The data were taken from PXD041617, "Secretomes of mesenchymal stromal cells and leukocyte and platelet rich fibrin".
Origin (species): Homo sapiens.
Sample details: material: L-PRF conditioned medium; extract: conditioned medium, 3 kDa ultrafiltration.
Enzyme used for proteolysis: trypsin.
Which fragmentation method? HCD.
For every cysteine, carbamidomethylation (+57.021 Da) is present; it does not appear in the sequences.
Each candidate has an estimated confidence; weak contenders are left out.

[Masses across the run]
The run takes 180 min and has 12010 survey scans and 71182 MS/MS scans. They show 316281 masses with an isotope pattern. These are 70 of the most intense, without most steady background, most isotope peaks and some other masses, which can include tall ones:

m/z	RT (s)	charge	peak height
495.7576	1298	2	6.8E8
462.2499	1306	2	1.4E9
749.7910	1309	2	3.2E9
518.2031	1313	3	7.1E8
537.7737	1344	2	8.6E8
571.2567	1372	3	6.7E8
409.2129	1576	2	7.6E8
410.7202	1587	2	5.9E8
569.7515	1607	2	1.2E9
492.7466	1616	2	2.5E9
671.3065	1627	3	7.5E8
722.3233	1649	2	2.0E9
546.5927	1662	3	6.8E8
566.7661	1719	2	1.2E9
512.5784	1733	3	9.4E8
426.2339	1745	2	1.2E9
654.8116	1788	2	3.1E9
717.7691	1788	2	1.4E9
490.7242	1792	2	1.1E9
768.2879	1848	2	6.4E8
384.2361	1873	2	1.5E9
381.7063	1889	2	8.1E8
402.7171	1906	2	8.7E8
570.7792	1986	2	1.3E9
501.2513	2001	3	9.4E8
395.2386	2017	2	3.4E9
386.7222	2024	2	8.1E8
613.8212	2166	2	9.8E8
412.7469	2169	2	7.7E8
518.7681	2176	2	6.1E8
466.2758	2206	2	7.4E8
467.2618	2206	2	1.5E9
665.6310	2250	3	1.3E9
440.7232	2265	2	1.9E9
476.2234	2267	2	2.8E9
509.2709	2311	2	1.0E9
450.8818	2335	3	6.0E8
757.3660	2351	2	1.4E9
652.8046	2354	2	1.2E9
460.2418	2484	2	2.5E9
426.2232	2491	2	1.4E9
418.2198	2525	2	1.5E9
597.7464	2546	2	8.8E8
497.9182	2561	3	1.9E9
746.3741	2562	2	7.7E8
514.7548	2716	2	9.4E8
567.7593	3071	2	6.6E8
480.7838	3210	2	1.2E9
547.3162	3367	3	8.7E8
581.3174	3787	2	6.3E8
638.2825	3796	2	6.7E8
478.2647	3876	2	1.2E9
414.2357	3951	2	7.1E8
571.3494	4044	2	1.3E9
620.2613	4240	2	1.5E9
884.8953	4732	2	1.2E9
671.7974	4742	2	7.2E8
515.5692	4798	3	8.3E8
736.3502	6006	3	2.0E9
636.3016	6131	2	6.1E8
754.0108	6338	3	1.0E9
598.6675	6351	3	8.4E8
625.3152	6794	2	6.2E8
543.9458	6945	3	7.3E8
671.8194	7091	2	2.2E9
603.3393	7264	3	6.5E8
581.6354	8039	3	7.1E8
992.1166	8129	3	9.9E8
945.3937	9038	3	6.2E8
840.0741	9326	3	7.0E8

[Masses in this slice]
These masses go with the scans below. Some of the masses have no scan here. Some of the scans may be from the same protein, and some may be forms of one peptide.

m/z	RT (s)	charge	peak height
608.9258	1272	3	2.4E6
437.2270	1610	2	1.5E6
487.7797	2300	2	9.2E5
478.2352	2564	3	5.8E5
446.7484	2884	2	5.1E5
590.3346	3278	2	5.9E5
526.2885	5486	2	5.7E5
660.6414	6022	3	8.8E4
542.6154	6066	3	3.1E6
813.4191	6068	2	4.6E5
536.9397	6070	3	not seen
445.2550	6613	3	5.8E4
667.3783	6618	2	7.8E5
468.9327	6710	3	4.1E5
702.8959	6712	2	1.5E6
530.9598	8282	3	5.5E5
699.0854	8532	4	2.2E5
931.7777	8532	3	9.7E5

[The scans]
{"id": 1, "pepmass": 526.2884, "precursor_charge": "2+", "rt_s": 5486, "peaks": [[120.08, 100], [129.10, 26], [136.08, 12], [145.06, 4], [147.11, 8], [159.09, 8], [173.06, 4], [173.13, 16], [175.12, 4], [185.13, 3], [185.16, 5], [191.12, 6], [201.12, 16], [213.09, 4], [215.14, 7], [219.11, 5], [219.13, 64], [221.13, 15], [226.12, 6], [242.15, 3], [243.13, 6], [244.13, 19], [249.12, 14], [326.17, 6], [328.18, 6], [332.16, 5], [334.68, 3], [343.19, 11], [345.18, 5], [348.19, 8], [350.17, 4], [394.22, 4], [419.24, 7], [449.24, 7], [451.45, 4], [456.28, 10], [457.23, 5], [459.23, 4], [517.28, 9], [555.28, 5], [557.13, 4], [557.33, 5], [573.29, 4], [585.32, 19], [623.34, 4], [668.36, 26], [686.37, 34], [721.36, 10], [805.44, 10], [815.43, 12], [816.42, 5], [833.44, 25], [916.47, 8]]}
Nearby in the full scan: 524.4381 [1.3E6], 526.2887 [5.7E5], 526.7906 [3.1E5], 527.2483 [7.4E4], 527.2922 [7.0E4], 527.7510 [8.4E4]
Ions assigned: 120.08 (immonium F), 201.12 (y2-18), 215.14 (int(LE-28)), 219.13 (y2), 221.13 (int(TF-28)), 226.12 (b2-18), 243.13 (int(LE)), 244.13 (b2), 249.12 (int(TF)), 326.17 (b3-17), 328.18 (int(DVL)), 332.16 (int(TFT-18)), 334.68 (b6-18^2), 343.19 (b3), 348.19 (y3-18), 350.17 (int(TFT)), 449.24 (y4-18), 456.28 (b4), 457.23 (int(DVLE)), 459.23 (b8-17^2), 517.28 (p-18^2), 557.33 (a5), 585.32 (b5), 668.36 (b6-18), 686.37 (b6), 805.44 (a7), 815.43 (b7-18), 833.44 (b7), 916.47 (b8-18)
Possible identities:
1. KDVLETFTV | confident, 99%

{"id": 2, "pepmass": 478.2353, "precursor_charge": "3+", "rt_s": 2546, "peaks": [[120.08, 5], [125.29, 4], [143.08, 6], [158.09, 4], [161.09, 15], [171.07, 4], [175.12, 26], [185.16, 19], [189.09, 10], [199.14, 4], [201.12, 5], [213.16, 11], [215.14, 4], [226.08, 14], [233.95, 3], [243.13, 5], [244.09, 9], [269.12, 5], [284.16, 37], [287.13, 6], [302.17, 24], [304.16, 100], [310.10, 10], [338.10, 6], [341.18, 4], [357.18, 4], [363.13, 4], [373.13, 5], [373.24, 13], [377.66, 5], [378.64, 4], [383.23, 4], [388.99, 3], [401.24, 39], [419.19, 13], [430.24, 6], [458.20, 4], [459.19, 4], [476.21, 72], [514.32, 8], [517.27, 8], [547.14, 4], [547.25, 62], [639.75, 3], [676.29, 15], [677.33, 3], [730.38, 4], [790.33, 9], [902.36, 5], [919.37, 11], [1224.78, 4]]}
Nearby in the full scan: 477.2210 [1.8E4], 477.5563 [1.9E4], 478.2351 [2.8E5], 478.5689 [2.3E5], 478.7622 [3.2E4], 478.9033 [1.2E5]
Ions assigned: 158.09 (y1-17), 161.09 (a2), 171.07 (b2-18), 175.12 (y1), 185.16 (int(LV-28)), 189.09 (b2), 201.12 (int(SL)), 213.16 (int(LV)), 215.14 (int(IE-28)), 226.08 (int(EN-18)), 243.13 (int(IE)), 244.09 (int(EN)), 284.16 (b3-18), 287.13 (y2-17), 302.17 (b3), 304.16 (y2), 357.18 (int(IEN)), 373.13 (int(ENE)), 373.24 (a4), 383.23 (b4-18), 401.24 (b4), 419.19 (y3), 458.20 (y4-18), 476.21 (y4), 514.32 (b5), 547.25 (y5), 676.29 (y6), 790.33 (y7), 919.37 (y8)
Possible identities:
1. TSLVIENEAGDER | confident, 99%

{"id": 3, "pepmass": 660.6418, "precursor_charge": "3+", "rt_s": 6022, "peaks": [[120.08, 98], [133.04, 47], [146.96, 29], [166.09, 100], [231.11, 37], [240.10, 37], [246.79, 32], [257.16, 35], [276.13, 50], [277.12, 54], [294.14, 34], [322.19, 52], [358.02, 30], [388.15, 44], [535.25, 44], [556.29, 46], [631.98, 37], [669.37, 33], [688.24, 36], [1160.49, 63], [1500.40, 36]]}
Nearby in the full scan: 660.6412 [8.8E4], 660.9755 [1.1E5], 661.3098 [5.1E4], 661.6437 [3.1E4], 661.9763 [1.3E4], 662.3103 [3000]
Ions assigned: 120.08 (immonium F), 133.04 (immonium C(cam)), 166.09 (y1), 276.13 (y2-18), 277.12 (y2-17), 294.14 (y2), 322.19 (b3), 556.29 (b5), 669.37 (b6), 1160.49 (b10)
Possible identities:
1. AIHYALNCCGLAGGVEQF | probable, 90%

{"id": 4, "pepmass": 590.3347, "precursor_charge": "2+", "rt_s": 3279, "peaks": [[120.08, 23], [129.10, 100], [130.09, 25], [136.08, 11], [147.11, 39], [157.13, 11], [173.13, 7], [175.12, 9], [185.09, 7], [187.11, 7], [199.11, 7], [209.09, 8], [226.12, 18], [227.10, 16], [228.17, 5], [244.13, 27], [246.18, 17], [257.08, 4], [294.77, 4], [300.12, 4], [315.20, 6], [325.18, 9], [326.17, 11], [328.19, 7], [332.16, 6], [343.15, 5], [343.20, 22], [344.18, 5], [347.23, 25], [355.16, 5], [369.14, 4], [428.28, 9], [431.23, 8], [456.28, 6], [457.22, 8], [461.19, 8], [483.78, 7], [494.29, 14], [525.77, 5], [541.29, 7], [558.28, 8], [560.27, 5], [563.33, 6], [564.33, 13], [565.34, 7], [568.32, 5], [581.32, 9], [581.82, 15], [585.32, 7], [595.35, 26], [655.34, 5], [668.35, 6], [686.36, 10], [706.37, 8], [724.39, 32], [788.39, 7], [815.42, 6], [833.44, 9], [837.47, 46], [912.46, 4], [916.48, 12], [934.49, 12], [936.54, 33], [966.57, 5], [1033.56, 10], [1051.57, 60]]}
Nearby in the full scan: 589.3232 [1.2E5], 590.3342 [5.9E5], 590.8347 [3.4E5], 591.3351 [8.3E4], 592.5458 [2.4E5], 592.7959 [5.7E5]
Against scan 1, this peptide measures about 128.09 Da heavier. Recurring here: scan 1's b2, b3, b4 and b7. Shifted by that mass: that scan's y2 to 347.23 (y3 here).
Ions assigned: 120.08 (immonium F), 129.10 (y1-18), 130.09 (y1-17), 147.11 (y1), 226.12 (b2-18), 227.10 (b2-17), 228.17 (y2-18), 244.13 (b2), 246.18 (y2), 315.20 (a3), 325.18 (b3-18), 326.17 (b3-17), 328.19 (int(DVL)), 343.20 (b3), 347.23 (y3), 428.28 (a4), 456.28 (b4), 494.29 (y4), 581.82 (p-17^2), 595.35 (y5), 668.35 (b6-18), 724.39 (y6), 815.42 (b7-18), 833.44 (b7), 837.47 (y7), 916.48 (b8-18), 934.49 (b8), 936.54 (y8), 1033.56 (b9), 1051.57 (y9)
Possible identities:
1. KDVLETFTVK | confident, 99%

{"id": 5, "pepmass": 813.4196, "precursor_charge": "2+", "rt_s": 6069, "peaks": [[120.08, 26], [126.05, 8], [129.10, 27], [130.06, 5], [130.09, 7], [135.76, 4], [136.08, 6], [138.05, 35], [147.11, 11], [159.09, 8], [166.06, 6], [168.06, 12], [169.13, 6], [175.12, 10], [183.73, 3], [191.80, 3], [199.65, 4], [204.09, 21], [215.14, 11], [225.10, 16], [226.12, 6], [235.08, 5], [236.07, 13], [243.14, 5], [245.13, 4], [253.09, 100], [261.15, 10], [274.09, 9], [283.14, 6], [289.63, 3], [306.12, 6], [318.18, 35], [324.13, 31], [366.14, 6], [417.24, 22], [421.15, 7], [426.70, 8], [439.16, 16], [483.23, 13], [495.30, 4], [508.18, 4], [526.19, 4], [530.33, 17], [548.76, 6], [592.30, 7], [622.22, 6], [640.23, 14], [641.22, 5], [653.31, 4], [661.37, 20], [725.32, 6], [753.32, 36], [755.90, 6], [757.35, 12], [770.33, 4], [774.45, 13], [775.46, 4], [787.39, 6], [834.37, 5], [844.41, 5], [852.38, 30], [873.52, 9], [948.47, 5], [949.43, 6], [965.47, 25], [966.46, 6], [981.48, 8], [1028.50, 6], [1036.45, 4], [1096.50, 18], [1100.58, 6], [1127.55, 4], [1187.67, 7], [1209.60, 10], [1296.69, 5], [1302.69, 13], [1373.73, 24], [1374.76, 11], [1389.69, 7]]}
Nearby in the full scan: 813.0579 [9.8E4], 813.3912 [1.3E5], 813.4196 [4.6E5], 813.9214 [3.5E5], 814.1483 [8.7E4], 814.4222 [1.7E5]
Ions assigned: 129.10 (y1-18), 130.09 (y1-17), 147.11 (y1), 225.10 (a2), 235.08 (b2-18), 245.13 (int(IM)), 253.09 (b2), 261.15 (y2), 306.12 (b3-18), 318.18 (y3), 324.13 (b3), 417.24 (y4), 421.15 (b4-18), 426.70 (b8^2), 439.16 (b4), 483.23 (b9^2), 508.18 (b5-18), 526.19 (b5), 530.33 (y5), 548.76 (b10^2), 622.22 (b6-18), 640.23 (b6), 661.37 (y6), 725.32 (a7), 753.32 (b7), 755.90 (y14^2), 774.45 (y7), 834.37 (b8-18), 852.38 (b8), 873.52 (y8), 965.47 (b9), 1096.50 (b10), 1187.67 (y11), 1209.60 (b11), 1302.69 (y12), 1373.73 (y13)
Possible identities:
1. DHADSNIVIMLVGNK | confident, 99%

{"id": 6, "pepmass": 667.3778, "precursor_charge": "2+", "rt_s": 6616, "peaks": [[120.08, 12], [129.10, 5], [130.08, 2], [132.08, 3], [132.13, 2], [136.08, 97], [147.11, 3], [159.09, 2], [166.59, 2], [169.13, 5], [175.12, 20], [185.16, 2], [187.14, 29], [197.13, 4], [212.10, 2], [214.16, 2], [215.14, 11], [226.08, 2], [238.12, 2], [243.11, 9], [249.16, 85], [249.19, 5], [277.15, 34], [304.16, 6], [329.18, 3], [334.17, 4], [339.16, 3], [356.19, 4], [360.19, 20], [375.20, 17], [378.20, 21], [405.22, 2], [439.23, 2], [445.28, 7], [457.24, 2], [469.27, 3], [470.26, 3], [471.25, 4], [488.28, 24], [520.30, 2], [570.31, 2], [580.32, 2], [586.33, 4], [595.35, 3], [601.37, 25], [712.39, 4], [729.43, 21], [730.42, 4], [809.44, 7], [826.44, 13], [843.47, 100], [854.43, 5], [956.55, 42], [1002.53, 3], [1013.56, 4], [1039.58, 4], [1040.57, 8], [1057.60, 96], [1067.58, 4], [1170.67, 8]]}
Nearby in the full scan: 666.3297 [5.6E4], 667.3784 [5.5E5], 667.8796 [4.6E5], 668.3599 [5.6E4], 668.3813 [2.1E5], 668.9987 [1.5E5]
Ions assigned: 136.08 (immonium Y), 175.12 (y1), 187.14 (int(LT-28)), 197.13 (int(LT-18)), 215.14 (int(LT)), 243.11 (int(NQ)), 249.16 (a2), 277.15 (b2), 304.16 (y2), 329.18 (int(TIN)), 356.19 (int(INQ)), 360.19 (b3-18), 375.20 (y3), 378.20 (b3), 471.25 (y4-17), 488.28 (y4), 520.30 (y9-18^2), 601.37 (y5), 712.39 (y6-17), 729.43 (y6), 826.44 (y7-17), 843.47 (y7), 956.55 (y8), 1013.56 (b9-17), 1039.58 (y9-18), 1040.57 (y9-17), 1057.60 (y9), 1170.67 (y10)
Possible identities:
1. YLTINQLLAER | confident, 99%

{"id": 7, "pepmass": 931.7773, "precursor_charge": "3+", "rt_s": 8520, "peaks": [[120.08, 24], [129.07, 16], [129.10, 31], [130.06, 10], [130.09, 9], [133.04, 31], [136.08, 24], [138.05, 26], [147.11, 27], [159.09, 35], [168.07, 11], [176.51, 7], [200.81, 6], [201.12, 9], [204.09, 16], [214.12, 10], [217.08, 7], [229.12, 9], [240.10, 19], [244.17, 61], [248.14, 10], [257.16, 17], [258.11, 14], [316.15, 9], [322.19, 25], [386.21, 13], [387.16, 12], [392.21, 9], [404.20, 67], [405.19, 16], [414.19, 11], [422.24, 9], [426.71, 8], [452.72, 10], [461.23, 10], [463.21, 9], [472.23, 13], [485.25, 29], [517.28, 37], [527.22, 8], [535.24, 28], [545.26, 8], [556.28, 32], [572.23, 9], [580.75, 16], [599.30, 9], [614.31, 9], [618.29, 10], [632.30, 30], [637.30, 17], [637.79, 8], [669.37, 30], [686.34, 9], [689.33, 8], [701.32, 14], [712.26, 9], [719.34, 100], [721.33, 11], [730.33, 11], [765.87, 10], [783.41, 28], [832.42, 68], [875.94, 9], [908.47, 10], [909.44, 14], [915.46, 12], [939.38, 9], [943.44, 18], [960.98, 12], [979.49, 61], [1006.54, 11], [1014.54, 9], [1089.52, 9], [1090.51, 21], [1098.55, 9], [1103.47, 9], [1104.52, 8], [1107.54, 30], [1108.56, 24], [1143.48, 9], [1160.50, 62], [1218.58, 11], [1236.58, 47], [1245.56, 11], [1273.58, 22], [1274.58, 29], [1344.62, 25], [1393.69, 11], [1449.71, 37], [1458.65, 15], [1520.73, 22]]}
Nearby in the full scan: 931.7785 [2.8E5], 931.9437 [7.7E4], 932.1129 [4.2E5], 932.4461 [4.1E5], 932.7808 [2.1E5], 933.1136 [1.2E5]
Relative to scan 3, the neutral mass is about 813.41 Da heavier. The peaks in common include that scan's b3, b5, b6 and b10. Shifted by that mass: scan 3's y1 to 979.49 (y8 here), y2 to 1107.54 (y9 here).
Ions assigned: 120.08 (immonium F), 129.07 (int(AG)), 129.10 (y1-18), 130.09 (y1-17), 133.04 (immonium C(cam)), 136.08 (immonium Y), 147.11 (y1), 201.12 (int(IS)), 214.12 (int(GGV)), 229.12 (int(VE)), 240.10 (int(EQ-18)), 244.17 (y2), 258.11 (int(EQ)), 316.15 (int(ISD)), 322.19 (b3), 387.16 (y3-17), 392.21 (b7^2), 404.20 (y3), 414.19 (int(GVEQ)), 472.23 (b8^2), 485.25 (b4), 517.28 (y4), 556.28 (b5), 572.23 (b10-17^2), 580.75 (b10^2), 632.30 (y5), 637.30 (b11^2), 669.37 (b6), 701.32 (b13^2), 719.34 (y6), 721.33 (b14-17^2), 783.41 (b7), 832.42 (y7), 943.44 (b8), 979.49 (y8), 1090.51 (y9-17), 1103.47 (b9), 1107.54 (y9), 1143.48 (b10-17), 1160.50 (b10), 1218.58 (y10-18), 1236.58 (y10), 1273.58 (b11), 1274.58 (b11 13C), 1344.62 (b12), 1449.71 (y13), 1458.65 (b14), 1520.73 (y14)
Possible identities:
1. AIHYALNCCGLAGGVEQFISDICPK | confident, 99%

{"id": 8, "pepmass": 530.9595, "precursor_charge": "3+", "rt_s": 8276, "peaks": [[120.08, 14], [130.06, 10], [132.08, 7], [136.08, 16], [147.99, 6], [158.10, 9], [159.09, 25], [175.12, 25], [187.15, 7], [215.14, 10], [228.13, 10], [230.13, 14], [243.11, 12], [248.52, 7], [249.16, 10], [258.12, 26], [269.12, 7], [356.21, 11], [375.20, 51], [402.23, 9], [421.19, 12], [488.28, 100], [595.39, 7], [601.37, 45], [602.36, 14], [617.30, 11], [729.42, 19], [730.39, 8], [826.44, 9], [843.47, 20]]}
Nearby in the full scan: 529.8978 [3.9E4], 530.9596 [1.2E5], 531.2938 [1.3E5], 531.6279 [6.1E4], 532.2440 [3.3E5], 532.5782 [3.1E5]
Compared with scan 6, this peptide measures about 257.12 Da heavier. Shared peaks include scan 6's y1, y3, y4, y5, y6 and y7.
Ions assigned: 136.08 (immonium Y), 159.09 (immonium W), 175.12 (y1), 187.15 (int(LT-28)), 215.14 (int(LT)), 228.13 (int(IN)), 230.13 (a2), 243.11 (int(NQ)), 258.12 (b2), 356.21 (y6-18^2), 375.20 (y3), 421.19 (b3), 488.28 (y4), 601.37 (y5), 617.30 (b5-18), 729.42 (y6), 730.39 (b6-18), 826.44 (y7-17), 843.47 (y7)
Possible identities:
1. WAYLTINQLLAER | confident, 99%

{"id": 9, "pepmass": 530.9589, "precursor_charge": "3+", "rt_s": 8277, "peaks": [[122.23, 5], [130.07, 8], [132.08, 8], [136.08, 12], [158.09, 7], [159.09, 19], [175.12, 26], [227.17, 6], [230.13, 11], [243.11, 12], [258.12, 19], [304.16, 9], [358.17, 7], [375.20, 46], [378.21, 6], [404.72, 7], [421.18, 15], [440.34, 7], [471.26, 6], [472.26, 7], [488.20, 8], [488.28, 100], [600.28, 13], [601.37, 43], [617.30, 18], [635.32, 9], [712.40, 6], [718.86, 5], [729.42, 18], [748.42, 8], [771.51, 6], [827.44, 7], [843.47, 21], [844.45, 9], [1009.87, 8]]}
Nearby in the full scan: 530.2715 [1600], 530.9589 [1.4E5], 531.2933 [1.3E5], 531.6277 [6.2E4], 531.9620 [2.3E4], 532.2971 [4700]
The same precursor as scan 8 and at about the same time. Shared peaks include that scan's b2, b3, y1, y3, y4, y5, y6 and y7.
Ions assigned: 136.08 (immonium Y), 158.09 (y1-17), 159.09 (immonium W), 175.12 (y1), 227.17 (int(LL)), 230.13 (a2), 243.11 (int(NQ)), 258.12 (b2), 304.16 (y2), 358.17 (y3-17), 375.20 (y3), 421.18 (b3), 471.26 (y4-17), 488.28 (y4), 601.37 (y5), 617.30 (b5-18), 635.32 (b5), 712.40 (y6-17), 729.42 (y6), 843.47 (y7), 844.45 (b7-18)
Possible identities:
1. WAYLTINQLLAER | confident, 99%

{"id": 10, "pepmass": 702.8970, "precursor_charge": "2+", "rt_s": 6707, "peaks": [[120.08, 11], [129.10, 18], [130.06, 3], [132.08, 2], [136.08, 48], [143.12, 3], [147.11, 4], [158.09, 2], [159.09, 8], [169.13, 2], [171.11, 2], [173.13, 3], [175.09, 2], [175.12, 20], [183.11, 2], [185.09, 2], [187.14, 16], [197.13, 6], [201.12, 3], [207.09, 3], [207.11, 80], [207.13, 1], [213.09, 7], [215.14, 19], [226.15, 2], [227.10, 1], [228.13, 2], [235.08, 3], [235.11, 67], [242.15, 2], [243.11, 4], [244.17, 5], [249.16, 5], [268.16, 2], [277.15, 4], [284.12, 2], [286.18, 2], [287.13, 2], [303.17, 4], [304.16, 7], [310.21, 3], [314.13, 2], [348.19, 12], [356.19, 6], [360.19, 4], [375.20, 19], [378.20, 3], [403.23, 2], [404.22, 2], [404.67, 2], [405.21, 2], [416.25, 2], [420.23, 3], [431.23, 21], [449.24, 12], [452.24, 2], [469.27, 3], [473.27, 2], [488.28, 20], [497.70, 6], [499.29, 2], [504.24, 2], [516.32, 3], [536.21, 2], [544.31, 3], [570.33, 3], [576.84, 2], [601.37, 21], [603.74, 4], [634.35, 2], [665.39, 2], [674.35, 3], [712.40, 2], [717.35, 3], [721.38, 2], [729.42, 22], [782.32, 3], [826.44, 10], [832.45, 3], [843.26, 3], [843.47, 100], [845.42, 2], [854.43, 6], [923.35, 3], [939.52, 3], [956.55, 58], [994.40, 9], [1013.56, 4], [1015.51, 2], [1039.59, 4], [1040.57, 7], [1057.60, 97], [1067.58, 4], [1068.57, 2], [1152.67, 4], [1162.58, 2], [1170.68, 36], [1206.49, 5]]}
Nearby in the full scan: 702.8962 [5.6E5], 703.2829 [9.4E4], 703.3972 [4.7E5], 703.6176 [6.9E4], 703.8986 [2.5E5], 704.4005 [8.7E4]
Relative to scan 6, the neutral mass is about 71.04 Da heavier. Recurring here: that scan's y3, y4, y5, y6, y7, y8, y9 and y10. Moved by the same mass: scan 6's b2 to 348.19 (b3 here), b3 to 449.24 (b4 here).
Ions assigned: 136.08 (immonium Y), 158.09 (y1-17), 175.12 (y1), 187.14 (int(LT-28)), 197.13 (int(LT-18)), 207.11 (a2), 215.14 (int(LT)), 228.13 (int(IN)), 235.11 (b2), 242.15 (int(QL)), 243.11 (int(NQ)), 249.16 (int(YL-28)), 277.15 (int(YL)), 287.13 (y2-17), 304.16 (y2), 348.19 (b3), 356.19 (int(INQ)), 375.20 (y3), 431.23 (b4-18), 449.24 (b4), 469.27 (int(INQL)), 488.28 (y4), 544.31 (b5-18), 576.84 (y10-18^2), 601.37 (y5), 712.40 (y6-17), 729.42 (y6), 826.44 (y7-17), 843.47 (y7), 939.52 (y8-17), 956.55 (y8), 1013.56 (b9-17), 1039.59 (y9-18), 1040.57 (y9-17), 1057.60 (y9), 1152.67 (y10-18), 1170.68 (y10)
Possible identities:
1. AYLTINQLLAER | confident, 99%

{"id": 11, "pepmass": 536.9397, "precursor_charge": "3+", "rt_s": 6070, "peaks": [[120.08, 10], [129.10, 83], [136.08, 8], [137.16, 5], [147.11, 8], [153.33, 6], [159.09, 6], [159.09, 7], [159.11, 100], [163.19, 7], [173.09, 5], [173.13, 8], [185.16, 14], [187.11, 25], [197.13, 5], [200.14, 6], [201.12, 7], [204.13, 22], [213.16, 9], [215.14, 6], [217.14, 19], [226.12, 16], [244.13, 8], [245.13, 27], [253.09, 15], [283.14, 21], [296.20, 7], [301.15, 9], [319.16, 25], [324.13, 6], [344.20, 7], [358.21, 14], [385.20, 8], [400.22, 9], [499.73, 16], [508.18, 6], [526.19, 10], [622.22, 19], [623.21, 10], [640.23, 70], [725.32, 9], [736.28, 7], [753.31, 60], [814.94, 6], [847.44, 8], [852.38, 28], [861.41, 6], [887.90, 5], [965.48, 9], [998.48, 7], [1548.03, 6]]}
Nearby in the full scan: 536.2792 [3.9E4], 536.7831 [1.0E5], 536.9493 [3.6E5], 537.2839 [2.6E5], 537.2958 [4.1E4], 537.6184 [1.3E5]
Compared with scan 5, the neutral mass is about 17.03 Da lighter. The peaks in common include scan 5's b2, b3, b5, b6, b7, b8, b9 and y1. Shifted by that mass: that scan's y2 to 244.13, y3 to 301.15, y4 to 400.22.
Ions assigned: 129.10 (y1-18), 147.11 (y1), 226.12 (y2-18), 244.13 (y2), 253.09 (b2), 283.14 (y3-18), 301.15 (y3), 324.13 (b3), 344.20 (int(VIM)), 358.21 (int(IML)), 400.22 (y4), 508.18 (b5-18), 526.19 (b5), 622.22 (b6-18), 623.21 (b6-17), 640.23 (b6), 725.32 (a7), 736.28 (b7-17), 753.31 (b7), 852.38 (b8), 965.48 (b9)
Possible identities:
1. DHADSNIVIMLVGN(-nh3)K | likely, 75%

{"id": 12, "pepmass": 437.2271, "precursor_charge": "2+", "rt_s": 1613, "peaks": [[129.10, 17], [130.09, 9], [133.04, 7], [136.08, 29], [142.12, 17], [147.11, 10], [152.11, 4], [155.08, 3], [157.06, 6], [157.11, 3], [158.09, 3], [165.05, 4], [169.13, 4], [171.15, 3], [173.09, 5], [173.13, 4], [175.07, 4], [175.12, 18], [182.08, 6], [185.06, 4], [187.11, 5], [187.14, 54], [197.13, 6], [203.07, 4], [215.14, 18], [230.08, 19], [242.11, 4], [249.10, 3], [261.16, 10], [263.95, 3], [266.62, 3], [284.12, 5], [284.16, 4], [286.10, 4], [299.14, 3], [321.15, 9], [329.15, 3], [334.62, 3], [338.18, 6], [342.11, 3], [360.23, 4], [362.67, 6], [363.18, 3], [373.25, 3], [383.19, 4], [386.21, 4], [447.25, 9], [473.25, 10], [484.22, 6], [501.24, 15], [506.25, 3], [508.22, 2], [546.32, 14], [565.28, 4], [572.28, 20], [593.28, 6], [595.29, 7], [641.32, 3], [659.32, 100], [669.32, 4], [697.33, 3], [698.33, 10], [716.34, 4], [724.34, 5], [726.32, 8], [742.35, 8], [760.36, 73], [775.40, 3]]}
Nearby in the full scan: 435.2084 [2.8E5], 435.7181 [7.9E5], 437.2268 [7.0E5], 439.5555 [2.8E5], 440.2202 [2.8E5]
Ions assigned: 136.08 (immonium Y), 157.11 (y1-18), 158.09 (y1-17), 175.12 (y1), 187.14 (a2), 197.13 (b2-18), 215.14 (b2), 284.16 (b3-18), 321.15 (y2-17), 338.18 (y2), 484.22 (y3-17), 501.24 (y3), 572.28 (y4), 659.32 (y5), 742.35 (y6-18), 760.36 (y6)
Possible identities:
1. ITSAYYR | confident, 99%

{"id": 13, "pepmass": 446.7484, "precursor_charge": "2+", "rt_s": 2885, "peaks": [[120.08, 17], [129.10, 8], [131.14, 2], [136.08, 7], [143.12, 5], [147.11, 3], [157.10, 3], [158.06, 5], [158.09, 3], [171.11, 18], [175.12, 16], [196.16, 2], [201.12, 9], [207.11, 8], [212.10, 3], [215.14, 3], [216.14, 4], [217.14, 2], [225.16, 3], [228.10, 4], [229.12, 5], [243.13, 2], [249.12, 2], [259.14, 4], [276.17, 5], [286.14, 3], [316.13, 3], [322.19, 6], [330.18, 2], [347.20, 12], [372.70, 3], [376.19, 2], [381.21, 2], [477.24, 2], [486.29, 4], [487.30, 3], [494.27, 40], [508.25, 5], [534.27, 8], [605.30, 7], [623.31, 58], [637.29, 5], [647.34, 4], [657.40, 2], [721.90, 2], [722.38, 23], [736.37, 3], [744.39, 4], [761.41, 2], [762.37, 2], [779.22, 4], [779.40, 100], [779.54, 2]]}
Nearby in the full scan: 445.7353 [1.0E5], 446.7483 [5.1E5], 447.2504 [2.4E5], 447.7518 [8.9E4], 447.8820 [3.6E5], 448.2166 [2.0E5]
Ions assigned: 120.08 (immonium F), 129.10 (int(GV-28)), 143.12 (a2), 157.10 (int(GV)), 158.09 (y1-17), 171.11 (b2), 175.12 (y1), 201.12 (int(VE-28)), 229.12 (int(VE)), 259.14 (y2-17), 276.17 (y2), 286.14 (int(GVE)), 330.18 (y3-17), 347.20 (y3), 376.19 (int(VEF)), 477.24 (y4-17), 494.27 (y4), 605.30 (y5-18), 623.31 (y5), 722.38 (y6), 762.37 (y7-17), 779.40 (y7)
Possible identities:
1. IGVEFATR | confident, 99%

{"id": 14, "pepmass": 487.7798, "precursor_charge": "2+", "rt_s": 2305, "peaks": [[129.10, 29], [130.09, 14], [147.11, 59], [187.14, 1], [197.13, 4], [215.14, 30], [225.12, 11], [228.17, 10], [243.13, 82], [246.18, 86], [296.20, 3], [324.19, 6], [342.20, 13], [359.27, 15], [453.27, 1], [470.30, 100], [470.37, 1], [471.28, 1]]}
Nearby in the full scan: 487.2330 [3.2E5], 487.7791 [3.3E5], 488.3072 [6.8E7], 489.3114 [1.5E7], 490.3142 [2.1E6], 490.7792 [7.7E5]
Ions assigned: 129.10 (y1-18), 130.09 (y1-17), 147.11 (y1), 215.14 (int(LE-28)), 225.12 (int(LE-18)), 228.17 (b2), 243.13 (int(LE)), 246.18 (y2), 324.19 (int(VLE-18)), 342.20 (int(VLE)), 453.27 (b4-17), 470.30 (b4)
Possible identities:
1. KVLEGDSVK | probable, 90%

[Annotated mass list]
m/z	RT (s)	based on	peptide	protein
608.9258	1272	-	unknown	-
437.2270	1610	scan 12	ITSAYYR	RAB11B (or a close relative)
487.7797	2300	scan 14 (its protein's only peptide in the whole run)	KVLEGDSVK	MYOT (rests on one peptide)
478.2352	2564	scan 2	TSLVIENEAGDER	ITIH2
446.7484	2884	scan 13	IGVEFATR	RAB11B (or a close relative)
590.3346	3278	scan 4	KDVLETFTVK	CD9
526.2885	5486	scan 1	KDVLETFTV	CD9
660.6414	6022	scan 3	AIHYALNCCGLAGGVEQF	CD9
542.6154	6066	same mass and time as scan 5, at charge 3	DHADSNIVIMLVGNK	RAB11B (or a close relative)
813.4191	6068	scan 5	DHADSNIVIMLVGNK	RAB11B (or a close relative)
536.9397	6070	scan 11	DHADSNIVIMLVGN(-nh3)K (uncertain)	RAB11B (or a close relative), if the peptide is right
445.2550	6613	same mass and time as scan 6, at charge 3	YLTINQLLAER	ITIH2
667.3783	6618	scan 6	YLTINQLLAER	ITIH2
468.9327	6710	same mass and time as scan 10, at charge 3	AYLTINQLLAER	ITIH2
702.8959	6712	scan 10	AYLTINQLLAER	ITIH2
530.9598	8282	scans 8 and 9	WAYLTINQLLAER	ITIH2
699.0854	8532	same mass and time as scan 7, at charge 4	AIHYALNCCGLAGGVEQFISDICPK	CD9
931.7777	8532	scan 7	AIHYALNCCGLAGGVEQFISDICPK	CD9

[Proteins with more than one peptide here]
- Scans 1, 3, 4 and 7: 4 peptides of CD9 antigen (CD9, P21926). These scans cover residues 145-179 of its 228 residues.
- Scans 2, 6, 8, 9 and 10: 4 peptides of Inter-alpha-trypsin inhibitor heavy chain H2 (ITIH2, P19823). These scans cover residues 584-596 and 626-638 of its 946 residues.
- Scans 5, 12 and 13: 3 peptides of Ras-related protein Rab-11B (RAB11B, Q15907). These scans cover residues 44-51, 76-82 and 111-125 of its 218 residues. Each could also come from a close relative. Scan 11 may belong here too.